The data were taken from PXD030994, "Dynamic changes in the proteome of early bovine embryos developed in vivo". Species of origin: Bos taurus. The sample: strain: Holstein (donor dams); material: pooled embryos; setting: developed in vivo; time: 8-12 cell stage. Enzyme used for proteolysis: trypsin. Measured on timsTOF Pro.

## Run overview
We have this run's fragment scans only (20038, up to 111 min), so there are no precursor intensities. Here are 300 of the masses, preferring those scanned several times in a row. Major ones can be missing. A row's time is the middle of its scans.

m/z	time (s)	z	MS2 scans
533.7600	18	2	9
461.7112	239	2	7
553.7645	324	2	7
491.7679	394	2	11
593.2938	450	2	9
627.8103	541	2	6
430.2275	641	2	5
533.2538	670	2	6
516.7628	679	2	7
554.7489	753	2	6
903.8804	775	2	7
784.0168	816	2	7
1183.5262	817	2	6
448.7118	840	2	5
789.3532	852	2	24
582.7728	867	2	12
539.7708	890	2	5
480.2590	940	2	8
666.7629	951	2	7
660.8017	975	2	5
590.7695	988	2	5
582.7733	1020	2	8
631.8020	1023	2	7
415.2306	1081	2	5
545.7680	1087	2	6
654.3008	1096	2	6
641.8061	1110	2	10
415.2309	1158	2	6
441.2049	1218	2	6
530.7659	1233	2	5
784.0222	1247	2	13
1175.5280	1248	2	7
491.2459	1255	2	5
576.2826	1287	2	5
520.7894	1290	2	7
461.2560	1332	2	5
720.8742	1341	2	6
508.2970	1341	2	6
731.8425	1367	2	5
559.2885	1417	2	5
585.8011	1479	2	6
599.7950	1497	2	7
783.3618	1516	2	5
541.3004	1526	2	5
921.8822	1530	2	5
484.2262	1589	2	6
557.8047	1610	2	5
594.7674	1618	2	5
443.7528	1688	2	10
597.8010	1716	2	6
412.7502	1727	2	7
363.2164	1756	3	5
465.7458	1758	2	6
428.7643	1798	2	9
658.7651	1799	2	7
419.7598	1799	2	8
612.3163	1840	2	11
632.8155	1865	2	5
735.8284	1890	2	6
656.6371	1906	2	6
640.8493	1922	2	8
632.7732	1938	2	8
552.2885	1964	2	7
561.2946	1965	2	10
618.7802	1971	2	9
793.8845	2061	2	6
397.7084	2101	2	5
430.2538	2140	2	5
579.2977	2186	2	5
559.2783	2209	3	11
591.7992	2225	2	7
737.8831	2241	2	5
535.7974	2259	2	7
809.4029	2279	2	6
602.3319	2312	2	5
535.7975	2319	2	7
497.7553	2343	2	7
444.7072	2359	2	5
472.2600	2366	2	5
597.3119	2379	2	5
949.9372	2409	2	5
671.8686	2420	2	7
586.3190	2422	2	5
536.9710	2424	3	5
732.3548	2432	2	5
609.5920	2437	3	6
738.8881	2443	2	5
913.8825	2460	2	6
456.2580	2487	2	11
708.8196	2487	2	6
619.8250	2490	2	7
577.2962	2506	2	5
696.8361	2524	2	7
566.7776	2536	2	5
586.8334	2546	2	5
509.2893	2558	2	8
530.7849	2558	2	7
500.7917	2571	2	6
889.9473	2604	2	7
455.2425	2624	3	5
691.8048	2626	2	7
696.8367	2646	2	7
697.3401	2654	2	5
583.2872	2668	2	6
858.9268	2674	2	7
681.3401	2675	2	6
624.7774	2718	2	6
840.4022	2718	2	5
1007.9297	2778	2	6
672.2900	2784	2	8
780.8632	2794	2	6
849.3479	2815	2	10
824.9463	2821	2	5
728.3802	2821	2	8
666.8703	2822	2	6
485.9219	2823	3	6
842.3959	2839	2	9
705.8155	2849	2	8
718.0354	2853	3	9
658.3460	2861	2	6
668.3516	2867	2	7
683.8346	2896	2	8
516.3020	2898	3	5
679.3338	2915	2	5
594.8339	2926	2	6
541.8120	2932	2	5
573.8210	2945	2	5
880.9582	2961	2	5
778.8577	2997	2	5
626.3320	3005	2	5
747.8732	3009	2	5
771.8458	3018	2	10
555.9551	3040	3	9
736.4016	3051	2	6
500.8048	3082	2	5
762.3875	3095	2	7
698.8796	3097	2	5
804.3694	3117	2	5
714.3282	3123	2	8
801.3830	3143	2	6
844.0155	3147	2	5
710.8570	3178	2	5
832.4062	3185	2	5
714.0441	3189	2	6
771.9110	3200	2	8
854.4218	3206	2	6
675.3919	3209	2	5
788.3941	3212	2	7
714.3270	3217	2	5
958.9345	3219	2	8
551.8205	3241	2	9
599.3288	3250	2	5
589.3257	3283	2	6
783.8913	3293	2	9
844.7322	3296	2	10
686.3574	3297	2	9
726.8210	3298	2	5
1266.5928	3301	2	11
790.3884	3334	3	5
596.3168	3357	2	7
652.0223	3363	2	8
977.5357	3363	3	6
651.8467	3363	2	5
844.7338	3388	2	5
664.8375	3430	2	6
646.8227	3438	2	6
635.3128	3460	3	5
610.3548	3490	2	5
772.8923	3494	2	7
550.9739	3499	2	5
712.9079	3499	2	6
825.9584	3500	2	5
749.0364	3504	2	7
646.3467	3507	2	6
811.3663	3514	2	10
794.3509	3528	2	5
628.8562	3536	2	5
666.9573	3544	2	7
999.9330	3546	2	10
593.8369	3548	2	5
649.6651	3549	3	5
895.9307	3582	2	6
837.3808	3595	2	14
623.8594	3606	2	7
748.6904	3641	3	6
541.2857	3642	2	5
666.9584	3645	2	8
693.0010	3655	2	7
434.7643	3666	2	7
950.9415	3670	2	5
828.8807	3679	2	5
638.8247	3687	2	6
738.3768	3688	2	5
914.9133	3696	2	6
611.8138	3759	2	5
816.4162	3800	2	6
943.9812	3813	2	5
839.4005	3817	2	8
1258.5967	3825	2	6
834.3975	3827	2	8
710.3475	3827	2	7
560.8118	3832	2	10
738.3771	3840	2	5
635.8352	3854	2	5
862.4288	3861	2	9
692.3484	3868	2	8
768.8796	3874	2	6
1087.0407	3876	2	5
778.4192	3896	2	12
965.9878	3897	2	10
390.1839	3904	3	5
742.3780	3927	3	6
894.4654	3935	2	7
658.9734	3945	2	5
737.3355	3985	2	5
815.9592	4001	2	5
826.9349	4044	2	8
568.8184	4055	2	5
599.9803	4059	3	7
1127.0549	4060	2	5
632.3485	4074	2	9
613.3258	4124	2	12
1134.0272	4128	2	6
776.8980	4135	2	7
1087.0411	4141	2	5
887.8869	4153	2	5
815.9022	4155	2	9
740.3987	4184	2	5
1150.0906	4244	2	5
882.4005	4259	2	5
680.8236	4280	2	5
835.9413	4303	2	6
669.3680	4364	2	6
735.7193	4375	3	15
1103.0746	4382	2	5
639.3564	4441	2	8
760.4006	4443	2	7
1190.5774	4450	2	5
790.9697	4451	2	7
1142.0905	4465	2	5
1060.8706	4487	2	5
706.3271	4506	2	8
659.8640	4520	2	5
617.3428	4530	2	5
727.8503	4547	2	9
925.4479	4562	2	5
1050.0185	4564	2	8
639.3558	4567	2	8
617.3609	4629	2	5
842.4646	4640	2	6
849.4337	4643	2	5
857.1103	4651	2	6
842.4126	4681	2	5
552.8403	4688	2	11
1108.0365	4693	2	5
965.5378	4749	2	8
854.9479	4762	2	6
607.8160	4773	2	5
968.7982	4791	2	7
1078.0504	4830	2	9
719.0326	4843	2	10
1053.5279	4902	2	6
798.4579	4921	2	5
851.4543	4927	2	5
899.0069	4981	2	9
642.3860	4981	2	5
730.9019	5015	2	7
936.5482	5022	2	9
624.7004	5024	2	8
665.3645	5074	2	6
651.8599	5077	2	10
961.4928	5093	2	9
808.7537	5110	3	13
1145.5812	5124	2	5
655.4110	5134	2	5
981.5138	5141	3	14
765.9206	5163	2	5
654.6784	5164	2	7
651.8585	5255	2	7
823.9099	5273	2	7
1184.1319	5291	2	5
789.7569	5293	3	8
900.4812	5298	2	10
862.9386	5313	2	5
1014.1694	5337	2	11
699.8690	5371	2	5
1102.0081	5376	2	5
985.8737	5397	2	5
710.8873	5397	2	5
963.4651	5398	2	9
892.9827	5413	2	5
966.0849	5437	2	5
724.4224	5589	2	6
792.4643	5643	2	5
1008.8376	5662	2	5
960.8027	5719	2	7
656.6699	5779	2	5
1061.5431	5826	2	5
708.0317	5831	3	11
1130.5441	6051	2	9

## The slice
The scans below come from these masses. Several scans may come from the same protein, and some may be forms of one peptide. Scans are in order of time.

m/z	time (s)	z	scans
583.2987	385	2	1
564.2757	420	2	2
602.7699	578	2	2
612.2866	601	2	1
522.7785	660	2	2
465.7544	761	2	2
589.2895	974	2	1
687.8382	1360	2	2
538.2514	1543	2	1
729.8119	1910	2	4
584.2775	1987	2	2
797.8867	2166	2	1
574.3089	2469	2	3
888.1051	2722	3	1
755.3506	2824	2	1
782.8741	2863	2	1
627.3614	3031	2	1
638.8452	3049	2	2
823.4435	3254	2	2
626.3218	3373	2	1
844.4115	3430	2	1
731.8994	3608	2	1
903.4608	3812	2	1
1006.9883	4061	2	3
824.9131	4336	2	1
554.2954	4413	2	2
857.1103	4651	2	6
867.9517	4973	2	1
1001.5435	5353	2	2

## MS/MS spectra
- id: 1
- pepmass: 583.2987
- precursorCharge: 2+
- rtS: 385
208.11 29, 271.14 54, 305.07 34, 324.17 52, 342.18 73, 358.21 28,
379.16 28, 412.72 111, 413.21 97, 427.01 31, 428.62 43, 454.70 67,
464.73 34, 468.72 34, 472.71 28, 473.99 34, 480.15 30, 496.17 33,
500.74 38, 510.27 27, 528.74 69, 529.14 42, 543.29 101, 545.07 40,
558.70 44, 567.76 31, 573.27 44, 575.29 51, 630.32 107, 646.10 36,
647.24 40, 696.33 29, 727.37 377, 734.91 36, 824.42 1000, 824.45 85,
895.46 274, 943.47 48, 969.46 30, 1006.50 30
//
Best match: AAQAPPSAGGPGGK
Confidence: strong, 90%
Also possible: -
Peak assignments: 271.14 -> b3 | 324.17 -> b4-H2O | 342.18 -> b4 | 358.21 -> y4 | 412.72 -> y10(2+) | 543.29 -> y7 | 630.32 -> y8 | 727.37 -> y9 | 824.42 -> y10 | 895.46 -> y11 | 1006.50 -> y12-NH3

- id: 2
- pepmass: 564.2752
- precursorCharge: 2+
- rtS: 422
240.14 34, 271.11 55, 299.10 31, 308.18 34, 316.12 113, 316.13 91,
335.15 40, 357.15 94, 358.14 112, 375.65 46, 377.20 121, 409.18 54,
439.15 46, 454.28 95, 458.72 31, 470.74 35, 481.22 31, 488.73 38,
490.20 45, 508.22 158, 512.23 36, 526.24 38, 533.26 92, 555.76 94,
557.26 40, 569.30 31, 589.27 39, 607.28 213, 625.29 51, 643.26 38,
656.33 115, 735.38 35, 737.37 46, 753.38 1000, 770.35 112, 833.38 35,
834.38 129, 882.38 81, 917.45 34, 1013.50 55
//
Best match: NPYPSDHAVK
Confidence: very strong, 99%
Also possible: -
Peak assignments: 357.15 -> b3-H2O | 358.14 -> b3-NH3 | 377.20 -> y7(2+) | 454.28 -> y4 | 555.76 -> p-NH3(2+) | 569.30 -> y5 | 607.28 -> internal PSDHAV | 656.33 -> y6 | 735.38 -> y7-H2O | 753.38 -> y7 | 882.38 -> b8 | 1013.50 -> y9

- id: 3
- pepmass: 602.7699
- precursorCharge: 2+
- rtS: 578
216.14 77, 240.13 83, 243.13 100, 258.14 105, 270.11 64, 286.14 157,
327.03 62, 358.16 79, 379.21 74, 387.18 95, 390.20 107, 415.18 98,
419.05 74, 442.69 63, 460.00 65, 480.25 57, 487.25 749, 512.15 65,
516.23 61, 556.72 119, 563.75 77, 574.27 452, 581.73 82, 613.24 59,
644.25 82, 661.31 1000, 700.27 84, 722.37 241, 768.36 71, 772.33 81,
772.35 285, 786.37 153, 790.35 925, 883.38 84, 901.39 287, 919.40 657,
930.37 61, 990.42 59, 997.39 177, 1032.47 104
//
Best match: GDLEESSPGEGK
Confidence: very strong, 99%
Also possible: -
Peak assignments: 243.13 -> internal LE | 258.14 -> a3 | 286.14 -> b3 | 358.16 -> internal DLE | 387.18 -> a4 | 390.20 -> y4 | 415.18 -> b4 | 487.25 -> y5 | 574.27 -> y6 | 613.24 -> b6-H2O | 661.31 -> y7 | 700.27 -> b7-H2O | 772.35 -> y8-H2O | 790.35 -> y8 | 901.39 -> y9-H2O | 919.40 -> y9 | 1032.47 -> y10

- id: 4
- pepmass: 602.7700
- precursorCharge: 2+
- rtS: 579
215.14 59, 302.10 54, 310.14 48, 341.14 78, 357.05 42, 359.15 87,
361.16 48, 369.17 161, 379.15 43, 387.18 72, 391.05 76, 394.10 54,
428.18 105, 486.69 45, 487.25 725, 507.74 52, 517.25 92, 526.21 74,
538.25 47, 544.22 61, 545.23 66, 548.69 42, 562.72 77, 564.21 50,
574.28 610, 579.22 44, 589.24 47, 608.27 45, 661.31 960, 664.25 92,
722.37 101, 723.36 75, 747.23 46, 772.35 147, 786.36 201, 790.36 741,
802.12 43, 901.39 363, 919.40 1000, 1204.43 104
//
The same precursor as scan 3 and at about the same time. Recurring here: that scan's y5, y6, y7, y8 and y9.
Best match: GDLEESSPGEGK
Confidence: strong, 90%
Also possible: -
Peak assignments: 341.14 -> internal PGEG | 487.25 -> y5 | 507.74 -> y10-H2O(2+) | 526.21 -> b5-H2O | 544.22 -> b5 | 574.28 -> y6 | 661.31 -> y7 | 772.35 -> y8-H2O | 790.36 -> y8 | 901.39 -> y9-H2O | 919.40 -> y9

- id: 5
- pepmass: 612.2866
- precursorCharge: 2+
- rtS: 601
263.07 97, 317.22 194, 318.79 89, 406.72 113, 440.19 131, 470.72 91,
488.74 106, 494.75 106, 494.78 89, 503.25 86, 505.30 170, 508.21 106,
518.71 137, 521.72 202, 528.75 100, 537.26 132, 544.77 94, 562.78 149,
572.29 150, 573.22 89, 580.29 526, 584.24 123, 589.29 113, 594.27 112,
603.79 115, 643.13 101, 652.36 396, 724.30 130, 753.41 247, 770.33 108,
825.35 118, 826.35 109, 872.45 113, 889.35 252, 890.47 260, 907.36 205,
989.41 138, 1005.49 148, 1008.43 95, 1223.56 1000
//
Best match: AM[Oxidation]DHTFSTVAK
Confidence: very strong, 99%
Also possible: -
Peak assignments: 317.22 -> y3 | 503.25 -> y9(2+) | 505.30 -> y5 | 508.21 -> b5-CH4SO | 580.29 -> p-CH4SO(2+) | 652.36 -> y6 | 753.41 -> y7 | 872.45 -> y8-H2O | 889.35 -> b8-H2O | 890.47 -> y8 | 907.36 -> b8 | 1005.49 -> y9 | 1223.56 -> p

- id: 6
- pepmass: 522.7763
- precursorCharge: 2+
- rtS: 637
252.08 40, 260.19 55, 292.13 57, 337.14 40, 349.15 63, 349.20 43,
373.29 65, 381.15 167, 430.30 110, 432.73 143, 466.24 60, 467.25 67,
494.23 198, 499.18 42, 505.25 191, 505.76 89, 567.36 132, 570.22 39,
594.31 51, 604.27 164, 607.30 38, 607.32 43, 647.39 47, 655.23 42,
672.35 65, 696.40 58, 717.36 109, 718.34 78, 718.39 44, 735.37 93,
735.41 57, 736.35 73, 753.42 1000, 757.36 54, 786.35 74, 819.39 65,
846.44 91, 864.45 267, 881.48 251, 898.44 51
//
Best match: YQGEHGLLK
Confidence: very strong, 99%
Also possible: -
Peak assignments: 260.19 -> y2 | 292.13 -> b2 | 349.15 -> b3 | 381.15 -> internal GEHG | 430.30 -> y4 | 432.73 -> y8-NH3(2+) | 567.36 -> y5 | 655.23 -> b6-NH3 | 696.40 -> y6 | 735.41 -> y7-H2O | 753.42 -> y7 | 864.45 -> y8-NH3 | 881.48 -> y8 | 898.44 -> b8

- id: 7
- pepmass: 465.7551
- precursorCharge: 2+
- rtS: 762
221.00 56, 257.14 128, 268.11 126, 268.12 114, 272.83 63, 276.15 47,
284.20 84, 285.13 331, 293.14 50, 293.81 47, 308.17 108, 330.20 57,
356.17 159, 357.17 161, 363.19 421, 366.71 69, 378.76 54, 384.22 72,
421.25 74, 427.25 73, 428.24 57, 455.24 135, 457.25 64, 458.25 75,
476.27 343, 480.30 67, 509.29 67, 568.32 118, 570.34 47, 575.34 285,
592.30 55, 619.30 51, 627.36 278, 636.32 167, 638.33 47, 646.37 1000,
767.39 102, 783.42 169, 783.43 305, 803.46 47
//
Best match: FHAVLSEK
Confidence: very strong, 99%
Also possible: -
Peak assignments: 257.14 -> a2 | 276.15 -> y2 | 284.20 -> internal AVL | 285.13 -> b2 | 308.17 -> internal HAV | 356.17 -> b3 | 363.19 -> y3 | 421.25 -> internal HAVL | 455.24 -> b4 | 458.25 -> y4-H2O | 476.27 -> y4 | 568.32 -> b5 | 575.34 -> y5 | 646.37 -> y6 | 783.43 -> y7

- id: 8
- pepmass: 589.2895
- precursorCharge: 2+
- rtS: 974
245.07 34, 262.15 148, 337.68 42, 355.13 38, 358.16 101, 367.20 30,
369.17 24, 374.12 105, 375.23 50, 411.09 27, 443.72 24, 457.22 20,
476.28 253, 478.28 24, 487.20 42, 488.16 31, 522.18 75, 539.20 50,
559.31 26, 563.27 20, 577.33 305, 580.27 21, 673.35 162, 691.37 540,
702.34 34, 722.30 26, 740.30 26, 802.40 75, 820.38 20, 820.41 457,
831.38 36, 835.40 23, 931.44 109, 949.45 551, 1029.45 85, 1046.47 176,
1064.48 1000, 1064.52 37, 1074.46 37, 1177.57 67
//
Best match: IDEENTTISR
Confidence: very strong, 99%
Also possible: -
Peak assignments: 245.07 -> internal DE | 262.15 -> y2 | 337.68 -> y6-NH3(2+) | 358.16 -> b3 | 374.12 -> internal DEE | 375.23 -> y3 | 476.28 -> y4 | 487.20 -> b4 | 488.16 -> internal DEEN | 559.31 -> y5-H2O | 577.33 -> y5 | 691.37 -> y6 | 802.40 -> y7-H2O | 820.41 -> y7 | 931.44 -> y8-H2O | 949.45 -> y8 | 1046.47 -> y9-H2O | 1064.48 -> y9 | 1177.57 -> p

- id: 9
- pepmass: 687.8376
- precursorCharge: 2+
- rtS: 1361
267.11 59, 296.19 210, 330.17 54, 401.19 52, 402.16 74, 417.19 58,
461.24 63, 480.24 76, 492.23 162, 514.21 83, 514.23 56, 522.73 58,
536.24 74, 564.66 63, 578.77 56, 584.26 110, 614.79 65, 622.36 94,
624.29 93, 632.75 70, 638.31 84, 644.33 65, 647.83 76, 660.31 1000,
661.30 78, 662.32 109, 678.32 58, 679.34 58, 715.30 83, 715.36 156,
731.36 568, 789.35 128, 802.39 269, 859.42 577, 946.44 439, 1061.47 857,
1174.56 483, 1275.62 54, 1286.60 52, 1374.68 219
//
Best match: VTLDSGAAPASEEK
Confidence: very strong, 99%
Also possible: -
Peak assignments: 296.19 -> b3-H2O | 330.17 -> internal TLD | 417.19 -> internal TLDS | 492.23 -> y4 | 514.21 -> internal PASEE | 522.73 -> y11-NH3(2+) | 578.77 -> y12-H2O(2+) | 638.31 -> y13(2+) | 644.33 -> b7 | 660.31 -> y6 | 679.34 -> p-NH3(2+) | 715.36 -> b8 | 731.36 -> y7 | 802.39 -> y8 | 859.42 -> y9 | 946.44 -> y10 | 1061.47 -> y11 | 1174.56 -> y12 | 1275.62 -> y13 | 1374.68 -> p

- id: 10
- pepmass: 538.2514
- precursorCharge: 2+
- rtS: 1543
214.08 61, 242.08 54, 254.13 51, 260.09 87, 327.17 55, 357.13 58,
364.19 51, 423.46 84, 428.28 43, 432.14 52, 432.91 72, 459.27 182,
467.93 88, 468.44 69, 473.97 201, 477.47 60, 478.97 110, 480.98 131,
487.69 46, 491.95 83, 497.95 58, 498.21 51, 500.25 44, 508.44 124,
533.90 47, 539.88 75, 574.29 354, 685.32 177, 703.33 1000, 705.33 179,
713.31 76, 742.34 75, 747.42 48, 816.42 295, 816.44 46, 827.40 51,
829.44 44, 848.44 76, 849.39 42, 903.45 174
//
Best match: DGSLEDGLNR
Confidence: very strong, 99%
Also possible: -
Peak assignments: 242.08 -> b3-H2O | 260.09 -> b3 | 459.27 -> y4 | 574.29 -> y5 | 685.32 -> y6-H2O | 703.33 -> y6 | 816.42 -> y7 | 903.45 -> y8

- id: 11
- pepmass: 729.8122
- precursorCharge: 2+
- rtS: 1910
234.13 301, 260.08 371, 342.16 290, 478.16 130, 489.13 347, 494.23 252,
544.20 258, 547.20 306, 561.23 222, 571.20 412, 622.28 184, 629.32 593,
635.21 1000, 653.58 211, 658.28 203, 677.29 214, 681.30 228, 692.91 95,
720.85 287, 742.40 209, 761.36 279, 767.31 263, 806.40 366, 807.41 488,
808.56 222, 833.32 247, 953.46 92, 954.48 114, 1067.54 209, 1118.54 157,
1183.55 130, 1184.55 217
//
Best match: EM[Oxidation]DNFLAQM[Oxidation]EAK
Confidence: strong, 90%
Also possible: -
Peak assignments: 489.13 -> b4-NH3 | 494.23 -> y4 | 622.28 -> y5 | 629.32 -> y6-CH4SO | 635.21 -> b5-H2O | 742.40 -> y7-CH4SO | 806.40 -> y7 | 953.46 -> y8 | 1067.54 -> y9 | 1118.54 -> y10-CH4SO

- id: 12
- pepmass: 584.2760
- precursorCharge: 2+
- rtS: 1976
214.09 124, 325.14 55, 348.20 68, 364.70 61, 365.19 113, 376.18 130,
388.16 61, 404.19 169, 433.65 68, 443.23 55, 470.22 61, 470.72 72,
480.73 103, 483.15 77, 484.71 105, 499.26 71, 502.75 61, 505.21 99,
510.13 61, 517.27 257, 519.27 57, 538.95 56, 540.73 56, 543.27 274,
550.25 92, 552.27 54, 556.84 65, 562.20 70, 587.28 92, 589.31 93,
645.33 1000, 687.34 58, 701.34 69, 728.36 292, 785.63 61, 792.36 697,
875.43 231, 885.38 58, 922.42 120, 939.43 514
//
Best match: EVFM[Oxidation]GALNDR
Confidence: very strong, 99%
Also possible: -
Peak assignments: 348.20 -> a3 | 376.18 -> b3 | 404.19 -> y3 | 470.22 -> y8(2+) | 470.72 -> y8(2+) isotope | 499.26 -> y4-H2O | 505.21 -> b4-H2O | 517.27 -> y4 | 552.27 -> p-CH4SO(2+) | 587.28 -> b6-CH4SO | 645.33 -> y6 | 728.36 -> y7-CH4SO | 792.36 -> y7 | 875.43 -> y8-CH4SO | 922.42 -> y8-NH3 | 939.43 -> y8

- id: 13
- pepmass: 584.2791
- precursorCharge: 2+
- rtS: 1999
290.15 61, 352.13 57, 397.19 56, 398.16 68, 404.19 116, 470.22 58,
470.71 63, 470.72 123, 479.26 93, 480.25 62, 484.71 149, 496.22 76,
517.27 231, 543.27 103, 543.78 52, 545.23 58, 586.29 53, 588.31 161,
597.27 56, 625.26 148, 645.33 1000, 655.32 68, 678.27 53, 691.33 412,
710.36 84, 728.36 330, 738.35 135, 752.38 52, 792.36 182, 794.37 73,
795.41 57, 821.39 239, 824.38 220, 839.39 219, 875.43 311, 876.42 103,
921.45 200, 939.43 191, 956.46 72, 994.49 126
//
The same precursor as scan 12 and at about the same time. Recurring here: that scan's y3, y4, y6, y7, y8 and y8(2+).
Best match: EVFM[Oxidation]GALNDR
Confidence: very strong, 99%
Also possible: -
Peak assignments: 290.15 -> y2 | 352.13 -> internal FM[Oxidation]G | 404.19 -> y3 | 470.22 -> y8(2+) | 517.27 -> y4 | 588.31 -> y5 | 645.33 -> y6 | 728.36 -> y7-CH4SO | 792.36 -> y7 | 875.43 -> y8-CH4SO | 939.43 -> y8

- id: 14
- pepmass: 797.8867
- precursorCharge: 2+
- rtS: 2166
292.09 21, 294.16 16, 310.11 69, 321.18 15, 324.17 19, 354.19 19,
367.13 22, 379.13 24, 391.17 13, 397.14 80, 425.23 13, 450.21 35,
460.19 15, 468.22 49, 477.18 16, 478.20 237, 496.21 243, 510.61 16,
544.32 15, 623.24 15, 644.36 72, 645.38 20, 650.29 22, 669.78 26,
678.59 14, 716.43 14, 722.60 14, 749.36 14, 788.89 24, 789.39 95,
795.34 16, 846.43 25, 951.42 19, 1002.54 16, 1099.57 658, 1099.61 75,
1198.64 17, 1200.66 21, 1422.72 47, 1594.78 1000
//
Best match: DGHSVPGVSDTPTGLR
Confidence: strong, 90%
Also possible: -
Peak assignments: 310.11 -> b3 | 324.17 -> internal HSV | 379.13 -> b4-H2O | 397.14 -> b4 | 468.22 -> a5 | 478.20 -> b5-H2O | 496.21 -> b5 | 644.36 -> y6 | 650.29 -> b7 | 749.36 -> b8 | 788.89 -> p-H2O(2+) | 846.43 -> y8 | 951.42 -> b10 | 1099.57 -> y11 | 1198.64 -> y12 | 1422.72 -> y14 | 1594.78 -> p

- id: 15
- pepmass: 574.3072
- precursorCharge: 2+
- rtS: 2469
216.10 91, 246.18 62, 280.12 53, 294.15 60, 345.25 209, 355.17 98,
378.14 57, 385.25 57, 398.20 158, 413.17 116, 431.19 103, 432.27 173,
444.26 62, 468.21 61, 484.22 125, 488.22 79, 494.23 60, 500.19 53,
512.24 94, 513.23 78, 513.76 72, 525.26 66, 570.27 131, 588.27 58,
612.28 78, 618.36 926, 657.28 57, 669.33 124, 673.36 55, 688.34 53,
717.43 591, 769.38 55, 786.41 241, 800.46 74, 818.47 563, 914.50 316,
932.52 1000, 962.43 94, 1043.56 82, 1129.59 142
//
Best match: SQNTVWSVVK
Confidence: very strong, 99%
Also possible: -
Peak assignments: 216.10 -> b2 | 246.18 -> y2 | 345.25 -> y3 | 413.17 -> b4-H2O | 431.19 -> b4 | 432.27 -> y4 | 512.24 -> b5-H2O | 513.23 -> b5-NH3 | 618.36 -> y5 | 717.43 -> y6 | 800.46 -> y7-H2O | 818.47 -> y7 | 914.50 -> y8-H2O | 932.52 -> y8 | 1043.56 -> y9-NH3

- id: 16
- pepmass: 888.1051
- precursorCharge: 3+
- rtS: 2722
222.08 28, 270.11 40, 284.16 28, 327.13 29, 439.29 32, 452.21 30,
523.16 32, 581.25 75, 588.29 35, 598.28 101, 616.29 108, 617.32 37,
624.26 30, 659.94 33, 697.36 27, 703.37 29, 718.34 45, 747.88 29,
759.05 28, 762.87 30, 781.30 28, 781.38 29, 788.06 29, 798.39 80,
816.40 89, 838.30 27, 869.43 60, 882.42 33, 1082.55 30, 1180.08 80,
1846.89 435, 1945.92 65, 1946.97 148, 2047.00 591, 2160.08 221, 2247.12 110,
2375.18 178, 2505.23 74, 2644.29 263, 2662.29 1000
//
Best match: GTEQSITVAQDEGIRPNTTM[Oxidation]EGLAK
Confidence: strong, 90%
Also possible: -
Peak assignments: 270.11 -> b3-H2O | 588.29 -> a6 | 598.28 -> b6-H2O | 616.29 -> b6 | 617.32 -> y11(2+) | 798.39 -> b8-H2O | 816.40 -> b8 | 869.43 -> b9-H2O | 882.42 -> p-NH3(3+) | 1846.89 -> y17 | 2047.00 -> y19 | 2160.08 -> y20 | 2247.12 -> y21 | 2375.18 -> y22 | 2662.29 -> p

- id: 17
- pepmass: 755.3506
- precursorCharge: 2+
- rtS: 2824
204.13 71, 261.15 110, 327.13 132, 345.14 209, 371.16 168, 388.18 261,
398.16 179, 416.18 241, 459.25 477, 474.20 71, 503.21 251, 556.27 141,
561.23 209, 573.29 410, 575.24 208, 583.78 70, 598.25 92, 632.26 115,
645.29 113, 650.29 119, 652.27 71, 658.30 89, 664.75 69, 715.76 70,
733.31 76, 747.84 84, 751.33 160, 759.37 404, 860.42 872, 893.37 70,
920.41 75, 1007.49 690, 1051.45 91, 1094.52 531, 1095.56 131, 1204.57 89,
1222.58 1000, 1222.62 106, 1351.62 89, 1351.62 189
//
Best match: SAEGASFTWNPTGGK
Confidence: very strong, 99%
Also possible: -
Peak assignments: 204.13 -> y2 | 261.15 -> y3 | 327.13 -> b4-H2O | 345.14 -> b4 | 388.18 -> a5 | 398.16 -> b5-H2O | 416.18 -> b5 | 459.25 -> y5 | 503.21 -> b6 | 556.27 -> y6-NH3 | 573.29 -> y6 | 632.26 -> b7-H2O | 733.31 -> b8-H2O | 751.33 -> b8 | 759.37 -> y7 | 860.42 -> y8 | 1007.49 -> y9 | 1051.45 -> b10 | 1094.52 -> y10 | 1204.57 -> y12-H2O | 1222.58 -> y12 | 1351.62 -> y13

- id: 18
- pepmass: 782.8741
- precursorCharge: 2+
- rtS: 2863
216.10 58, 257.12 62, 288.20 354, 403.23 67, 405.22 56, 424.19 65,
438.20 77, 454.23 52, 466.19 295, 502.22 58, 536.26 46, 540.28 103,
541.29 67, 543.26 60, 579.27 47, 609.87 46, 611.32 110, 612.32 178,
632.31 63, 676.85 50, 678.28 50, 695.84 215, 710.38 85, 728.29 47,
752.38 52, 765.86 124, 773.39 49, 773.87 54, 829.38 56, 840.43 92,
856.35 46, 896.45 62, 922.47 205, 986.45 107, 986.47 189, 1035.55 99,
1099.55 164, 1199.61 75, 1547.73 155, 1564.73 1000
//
Best match: SSQYLM[Oxidation]EVAHDLR
Confidence: very strong, 99%
Also possible: -
Peak assignments: 288.20 -> y2 | 403.23 -> y3 | 438.20 -> a4 | 466.19 -> b4 | 540.28 -> y4 | 579.27 -> b5 | 611.32 -> y5 | 695.84 -> y11(2+) | 710.38 -> y6 | 773.87 -> p-H2O(2+) | 922.47 -> y8-CH4SO | 986.47 -> y8 | 1035.55 -> y9-CH4SO | 1099.55 -> y9 | 1564.73 -> p

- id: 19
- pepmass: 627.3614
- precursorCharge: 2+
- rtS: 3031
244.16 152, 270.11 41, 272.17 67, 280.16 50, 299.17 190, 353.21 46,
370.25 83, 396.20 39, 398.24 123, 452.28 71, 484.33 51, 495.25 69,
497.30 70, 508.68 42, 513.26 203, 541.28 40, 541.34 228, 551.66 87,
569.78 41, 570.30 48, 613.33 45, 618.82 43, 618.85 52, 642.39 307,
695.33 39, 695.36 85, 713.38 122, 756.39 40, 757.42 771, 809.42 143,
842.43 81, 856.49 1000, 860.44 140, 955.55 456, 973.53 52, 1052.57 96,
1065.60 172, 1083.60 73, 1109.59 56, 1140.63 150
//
Best match: IGQVVDTGVLPR
Confidence: very strong, 99%
Also possible: -
Peak assignments: 272.17 -> y2 | 299.17 -> b3 | 398.24 -> b4 | 484.33 -> y4 | 497.30 -> b5 | 541.34 -> y5 | 618.85 -> p-NH3(2+) | 642.39 -> y6 | 695.36 -> b7-H2O | 713.38 -> b7 | 757.42 -> y7 | 856.49 -> y8 | 955.55 -> y9 | 1065.60 -> y10-H2O | 1083.60 -> y10 | 1140.63 -> y11

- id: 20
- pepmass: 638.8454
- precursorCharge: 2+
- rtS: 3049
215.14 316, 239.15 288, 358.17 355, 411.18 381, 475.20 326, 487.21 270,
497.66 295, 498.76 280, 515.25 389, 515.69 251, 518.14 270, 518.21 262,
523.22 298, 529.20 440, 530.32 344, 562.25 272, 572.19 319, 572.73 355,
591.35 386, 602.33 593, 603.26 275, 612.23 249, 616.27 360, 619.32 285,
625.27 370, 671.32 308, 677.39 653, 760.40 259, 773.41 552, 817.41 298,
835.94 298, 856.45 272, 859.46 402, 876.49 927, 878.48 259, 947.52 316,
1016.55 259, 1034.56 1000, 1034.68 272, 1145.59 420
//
Best match: LESAAQFLAAQK
Confidence: strong, 90%
Also possible: -
Peak assignments: 215.14 -> a2 | 358.17 -> internal SAAQ | 530.32 -> y5 | 677.39 -> y6 | 859.46 -> y8-NH3 | 876.49 -> y8 | 947.52 -> y9 | 1016.55 -> y10-H2O | 1034.56 -> y10 | 1145.59 -> y11-H2O

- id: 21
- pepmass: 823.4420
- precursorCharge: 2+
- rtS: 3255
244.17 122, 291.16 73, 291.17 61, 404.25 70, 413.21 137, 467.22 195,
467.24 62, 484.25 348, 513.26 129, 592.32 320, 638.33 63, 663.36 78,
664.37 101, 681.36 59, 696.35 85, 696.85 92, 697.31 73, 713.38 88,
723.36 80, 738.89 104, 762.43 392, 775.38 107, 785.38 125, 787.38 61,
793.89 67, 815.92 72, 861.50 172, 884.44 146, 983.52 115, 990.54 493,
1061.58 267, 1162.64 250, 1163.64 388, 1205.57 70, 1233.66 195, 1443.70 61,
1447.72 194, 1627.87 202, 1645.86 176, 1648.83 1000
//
Best match: AVNQATAEVVASTISGK
Confidence: very strong, 99%
Also possible: -
Peak assignments: 291.17 -> y3 | 404.25 -> y4 | 413.21 -> b4 | 467.22 -> b5-NH3 | 484.25 -> b5 | 592.32 -> y6 | 638.33 -> b7-H2O | 663.36 -> y7 | 681.36 -> y14(2+) | 762.43 -> y8 | 785.38 -> b8 | 861.50 -> y9 | 884.44 -> b9 | 983.52 -> b10 | 990.54 -> y10 | 1061.58 -> y11 | 1162.64 -> y12 | 1233.66 -> y13 | 1645.86 -> p

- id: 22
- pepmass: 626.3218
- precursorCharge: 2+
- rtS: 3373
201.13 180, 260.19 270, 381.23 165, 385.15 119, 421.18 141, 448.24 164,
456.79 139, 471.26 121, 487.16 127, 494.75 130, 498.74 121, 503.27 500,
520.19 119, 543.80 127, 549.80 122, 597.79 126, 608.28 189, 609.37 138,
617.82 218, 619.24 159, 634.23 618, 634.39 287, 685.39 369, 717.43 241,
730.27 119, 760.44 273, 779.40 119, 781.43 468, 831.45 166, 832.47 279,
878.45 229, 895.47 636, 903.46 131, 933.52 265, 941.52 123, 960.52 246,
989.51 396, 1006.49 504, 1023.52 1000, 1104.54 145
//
Best match: DIQNM[Oxidation]NFLLK
Confidence: very strong, 99%
Also possible: -
Peak assignments: 201.13 -> a2 | 260.19 -> y2 | 448.24 -> y7(2+) | 634.39 -> y5 | 781.43 -> y6 | 878.45 -> y7-NH3 | 895.47 -> y7 | 1006.49 -> y8-NH3 | 1023.52 -> y8

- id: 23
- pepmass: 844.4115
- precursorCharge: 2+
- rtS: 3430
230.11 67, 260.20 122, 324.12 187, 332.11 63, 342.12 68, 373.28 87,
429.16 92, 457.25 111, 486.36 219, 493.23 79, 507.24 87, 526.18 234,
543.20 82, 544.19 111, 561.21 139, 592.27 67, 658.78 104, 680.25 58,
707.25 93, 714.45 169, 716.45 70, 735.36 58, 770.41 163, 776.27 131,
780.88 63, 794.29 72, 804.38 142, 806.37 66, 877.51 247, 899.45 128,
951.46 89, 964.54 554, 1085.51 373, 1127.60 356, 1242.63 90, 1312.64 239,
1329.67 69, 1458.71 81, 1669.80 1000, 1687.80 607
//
Best match: QTESDYSYNNLILK
Confidence: very strong, 99%
Also possible: -
Peak assignments: 230.11 -> b2 | 260.20 -> y2 | 332.11 -> internal ESD | 342.12 -> b3-NH3 | 373.28 -> y3 | 429.16 -> b4-NH3 | 486.36 -> y4 | 543.20 -> b5-H2O | 544.19 -> b5-NH3 | 561.21 -> b5 | 707.25 -> b6-NH3 | 714.45 -> y6 | 794.29 -> b7-NH3 | 877.51 -> y7 | 964.54 -> y8 | 1127.60 -> y9 | 1242.63 -> y10 | 1312.64 -> y11-NH3 | 1329.67 -> y11 | 1458.71 -> y12 | 1687.80 -> p

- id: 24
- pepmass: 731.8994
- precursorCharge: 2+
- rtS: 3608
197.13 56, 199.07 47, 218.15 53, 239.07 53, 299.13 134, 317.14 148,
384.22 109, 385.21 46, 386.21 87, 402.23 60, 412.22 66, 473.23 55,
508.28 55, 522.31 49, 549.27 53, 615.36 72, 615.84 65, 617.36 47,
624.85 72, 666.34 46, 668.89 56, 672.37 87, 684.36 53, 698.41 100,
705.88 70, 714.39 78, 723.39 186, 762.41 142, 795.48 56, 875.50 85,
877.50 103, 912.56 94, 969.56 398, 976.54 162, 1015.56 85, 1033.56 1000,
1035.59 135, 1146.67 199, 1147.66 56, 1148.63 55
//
Best match: TNTIGTLNM[Oxidation]LGLAK
Confidence: strong, 90%
Also possible: -
Peak assignments: 199.07 -> b2-NH3 | 218.15 -> y2 | 299.13 -> b3-H2O | 317.14 -> b3 | 412.22 -> b4-H2O | 508.28 -> y10-H2O(2+) | 615.84 -> y12-NH3(2+) | 672.37 -> y13-H2O(2+) | 684.36 -> b7-NH3 | 698.41 -> y7-CH4SO | 723.39 -> p-NH3(2+) | 762.41 -> y7 | 875.50 -> y8 | 969.56 -> y10-CH4SO | 976.54 -> y9 | 1015.56 -> y10-H2O | 1033.56 -> y10

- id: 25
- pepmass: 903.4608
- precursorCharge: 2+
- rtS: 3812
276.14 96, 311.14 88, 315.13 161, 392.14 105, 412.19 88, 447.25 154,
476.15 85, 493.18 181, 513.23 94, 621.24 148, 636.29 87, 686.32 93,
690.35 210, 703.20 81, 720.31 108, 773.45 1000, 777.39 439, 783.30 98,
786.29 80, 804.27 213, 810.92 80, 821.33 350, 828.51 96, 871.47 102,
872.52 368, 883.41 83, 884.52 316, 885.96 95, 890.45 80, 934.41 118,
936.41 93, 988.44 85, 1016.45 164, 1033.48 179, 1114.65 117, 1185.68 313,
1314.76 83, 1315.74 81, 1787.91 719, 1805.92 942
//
Best match: QGC[Carbamidomethyl]FQAEIVPVTTTVR
Confidence: strong, 90%
Also possible: -
Peak assignments: 476.15 -> b4-NH3 | 493.18 -> b4 | 621.24 -> b5 | 773.45 -> y7 | 810.92 -> y14(2+) | 821.33 -> b7 | 872.52 -> y8 | 934.41 -> b8 | 1016.45 -> b9-NH3 | 1033.48 -> b9 | 1114.65 -> y10 | 1185.68 -> y11 | 1805.92 -> p

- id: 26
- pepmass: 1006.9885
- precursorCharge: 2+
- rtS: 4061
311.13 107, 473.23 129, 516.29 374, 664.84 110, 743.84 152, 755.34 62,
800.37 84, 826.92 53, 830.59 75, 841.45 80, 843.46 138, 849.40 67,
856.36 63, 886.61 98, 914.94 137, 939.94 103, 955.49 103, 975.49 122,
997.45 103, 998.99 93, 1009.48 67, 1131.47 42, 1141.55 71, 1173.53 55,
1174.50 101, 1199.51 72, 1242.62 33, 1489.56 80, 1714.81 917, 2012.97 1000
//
Best match: ANIPIM[Oxidation]DTGENPEVPFPR
Confidence: strong, 90%
Also possible: -
Peak assignments: 516.29 -> y4 | 743.84 -> y13-H2O(2+) | 800.37 -> y14-H2O(2+) | 841.45 -> y7 | 849.40 -> y15-NH3(2+) | 955.49 -> y8 | 1141.55 -> y10 | 1242.62 -> y11 | 1714.81 -> y15 | 2012.97 -> p

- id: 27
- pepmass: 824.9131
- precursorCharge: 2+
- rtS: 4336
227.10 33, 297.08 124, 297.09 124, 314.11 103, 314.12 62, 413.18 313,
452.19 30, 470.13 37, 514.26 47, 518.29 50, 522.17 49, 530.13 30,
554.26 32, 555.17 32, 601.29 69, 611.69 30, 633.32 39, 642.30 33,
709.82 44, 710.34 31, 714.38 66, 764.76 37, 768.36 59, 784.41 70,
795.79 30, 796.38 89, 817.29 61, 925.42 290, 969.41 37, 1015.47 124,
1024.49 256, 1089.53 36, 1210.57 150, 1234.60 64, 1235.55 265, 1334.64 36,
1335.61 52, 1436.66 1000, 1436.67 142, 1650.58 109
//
Best match: IVPEWVEYDTEIR
Confidence: very strong, 99%
Also possible: -
Peak assignments: 413.18 -> internal PEW | 518.29 -> y4 | 633.32 -> y5 | 709.82 -> y11-H2O(2+) | 768.36 -> y12(2+) | 796.38 -> y6 | 925.42 -> y7 | 1024.49 -> y8 | 1210.57 -> y9 | 1436.67 -> y11

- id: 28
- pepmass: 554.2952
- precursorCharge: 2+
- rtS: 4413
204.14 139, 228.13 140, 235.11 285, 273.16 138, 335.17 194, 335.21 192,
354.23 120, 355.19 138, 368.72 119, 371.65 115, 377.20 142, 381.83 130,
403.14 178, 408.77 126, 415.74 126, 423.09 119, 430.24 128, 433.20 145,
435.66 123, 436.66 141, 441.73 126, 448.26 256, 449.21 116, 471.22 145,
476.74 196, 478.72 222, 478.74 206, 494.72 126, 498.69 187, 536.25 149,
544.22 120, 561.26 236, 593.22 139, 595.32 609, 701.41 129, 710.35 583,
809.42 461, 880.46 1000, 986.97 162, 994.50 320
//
Best match: INAVDFLMGK
Confidence: very strong, 99%
Also possible: -
Peak assignments: 204.14 -> y2 | 228.13 -> b2 | 335.17 -> y3 | 448.26 -> y4 | 595.32 -> y5 | 710.35 -> y6 | 809.42 -> y7 | 880.46 -> y8 | 994.50 -> y9

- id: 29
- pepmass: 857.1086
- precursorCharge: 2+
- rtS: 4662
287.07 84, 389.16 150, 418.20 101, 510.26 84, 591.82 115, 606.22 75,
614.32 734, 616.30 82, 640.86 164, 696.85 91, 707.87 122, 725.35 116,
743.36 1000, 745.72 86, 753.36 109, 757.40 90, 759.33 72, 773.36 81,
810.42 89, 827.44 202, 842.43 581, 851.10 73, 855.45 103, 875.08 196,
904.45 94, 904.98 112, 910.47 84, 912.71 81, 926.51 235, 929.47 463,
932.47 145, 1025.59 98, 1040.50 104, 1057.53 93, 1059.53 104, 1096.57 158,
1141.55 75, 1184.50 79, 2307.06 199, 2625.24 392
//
Best match: no peptide assigned
Several fragments fit a peptide of similar m/z: AVFPQNGLVVSSVDVQSVEPVDQR (3+, m/z 857.11): 418.20 -> y3 | 614.32 -> y5 | 827.44 -> b8 | 842.43 -> y7 | 926.51 -> b9 | 929.47 -> y8 | 1057.53 -> y9

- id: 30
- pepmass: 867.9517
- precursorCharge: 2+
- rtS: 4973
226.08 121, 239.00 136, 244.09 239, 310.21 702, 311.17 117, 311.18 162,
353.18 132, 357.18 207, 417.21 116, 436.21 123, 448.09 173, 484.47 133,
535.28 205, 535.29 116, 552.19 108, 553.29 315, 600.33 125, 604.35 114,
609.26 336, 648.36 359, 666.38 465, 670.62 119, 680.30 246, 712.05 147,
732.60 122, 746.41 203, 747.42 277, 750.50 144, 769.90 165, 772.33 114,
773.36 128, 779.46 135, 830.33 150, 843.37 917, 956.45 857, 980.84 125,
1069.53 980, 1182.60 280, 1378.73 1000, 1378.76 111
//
Best match: ENLPVIILYAEM[Oxidation]GTR
Confidence: very strong, 99%
Also possible: -
Peak assignments: 226.08 -> b2-H2O | 244.09 -> b2 | 310.21 -> internal LPV | 357.18 -> b3 | 436.21 -> b4-H2O | 535.28 -> y9(2+) | 553.29 -> b5 | 609.26 -> y5 | 666.38 -> b6 | 680.30 -> y6 | 746.41 -> y13(2+) | 779.46 -> b7 | 843.37 -> y7 | 956.45 -> y8 | 1069.53 -> y9 | 1182.60 -> y10 | 1378.73 -> y12

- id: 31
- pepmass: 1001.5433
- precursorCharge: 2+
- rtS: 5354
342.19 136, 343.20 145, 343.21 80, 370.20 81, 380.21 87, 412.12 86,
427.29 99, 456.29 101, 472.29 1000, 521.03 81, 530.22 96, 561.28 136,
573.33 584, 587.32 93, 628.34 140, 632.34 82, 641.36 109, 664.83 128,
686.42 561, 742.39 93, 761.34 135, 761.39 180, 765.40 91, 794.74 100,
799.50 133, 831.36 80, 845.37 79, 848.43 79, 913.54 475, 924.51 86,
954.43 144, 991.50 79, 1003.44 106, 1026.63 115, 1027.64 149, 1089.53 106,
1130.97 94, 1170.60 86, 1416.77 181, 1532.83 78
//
Best match: LVELMSSSELNILTPSLR
Confidence: strong, 90%
Also possible: -
Peak assignments: 472.29 -> y4 | 573.33 -> y5 | 686.42 -> y6 | 742.39 -> b7-H2O | 765.40 -> y14-H2O(2+) | 799.50 -> y7 | 913.54 -> y8 | 1026.63 -> y9 | 1416.77 -> y13

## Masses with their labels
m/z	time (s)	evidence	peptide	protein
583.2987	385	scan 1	AAQAPPSAGGPGGK	H1-8
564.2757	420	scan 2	NPYPSDHAVK	KPNA7
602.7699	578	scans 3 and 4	GDLEESSPGEGK	WEE2
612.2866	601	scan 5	AM[Oxidation]DHTFSTVAK	RTN1
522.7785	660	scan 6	YQGEHGLLK	TRNT1
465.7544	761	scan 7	FHAVLSEK	UGGT2
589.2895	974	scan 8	IDEENTTISR	UGGT2
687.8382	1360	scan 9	VTLDSGAAPASEEK	EIF5B
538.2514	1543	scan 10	DGSLEDGLNR	NUDT16
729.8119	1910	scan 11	EM[Oxidation]DNFLAQM[Oxidation]EAK	DNAJC9
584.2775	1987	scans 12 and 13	EVFM[Oxidation]GALNDR	UGGT2
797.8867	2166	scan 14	DGHSVPGVSDTPTGLR	WEE2
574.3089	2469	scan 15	SQNTVWSVVK	SLC25A15
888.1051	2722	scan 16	GTEQSITVAQDEGIRPNTTM[Oxidation]EGLAK	ACAA1
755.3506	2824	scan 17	SAEGASFTWNPTGGK	Ig-like domain-containing protein (A5D7Q2)
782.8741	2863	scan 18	SSQYLM[Oxidation]EVAHDLR	LARS1
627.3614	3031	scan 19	IGQVVDTGVLPR	KPNA7
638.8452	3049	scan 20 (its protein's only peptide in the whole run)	LESAAQFLAAQK	PPOX (rests on one peptide)
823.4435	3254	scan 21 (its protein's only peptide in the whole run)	AVNQATAEVVASTISGK	HIP1 (rests on one peptide)
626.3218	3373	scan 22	DIQNM[Oxidation]NFLLK	KTN1
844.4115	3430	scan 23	QTESDYSYNNLILK	UGGT2
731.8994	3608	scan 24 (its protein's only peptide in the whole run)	TNTIGTLNM[Oxidation]LGLAK	UXS1 (rests on one peptide)
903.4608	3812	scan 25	QGC[Carbamidomethyl]FQAEIVPVTTTVR	ACAA1
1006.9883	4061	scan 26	ANIPIM[Oxidation]DTGENPEVPFPR	ATP6V0A1
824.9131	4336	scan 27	IVPEWVEYDTEIR	UGGT2
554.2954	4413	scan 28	INAVDFLMGK	UGGT2
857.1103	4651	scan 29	unknown	-
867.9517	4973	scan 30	ENLPVIILYAEM[Oxidation]GTR	UGGT2
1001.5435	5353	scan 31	LVELMSSSELNILTPSLR	KPNA7

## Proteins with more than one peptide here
- Scans 2, 19 and 31: 3 peptides of Importin subunit alpha-8 (KPNA7, C1JZ66). These scans cover residues 228-237 and 273-302 of its 522 residues.
- Scans 3, 4 and 14: 2 peptides of Wee1-like protein kinase (WEE2, A0AAA9TMY2). These scans cover residues 179-190 and 528-543 of its 566 residues.
- Scans 7, 8, 12, 13, 23, 27, 28 and 30: 7 peptides of UDP-glucose ceramide glucosyltransferase-like 1 (UGGT2, A0AAA9RVW3). These scans cover residues 77-90, 177-191, 196-203, 653-672, 780-789 and 1485-1497 of its 1517 residues.
- Scans 16 and 25: 2 peptides of Acetyl-CoA acyltransferase 1 (ACAA1, Q3ZC41). These scans cover residues 216-231 and 235-259 of its 424 residues.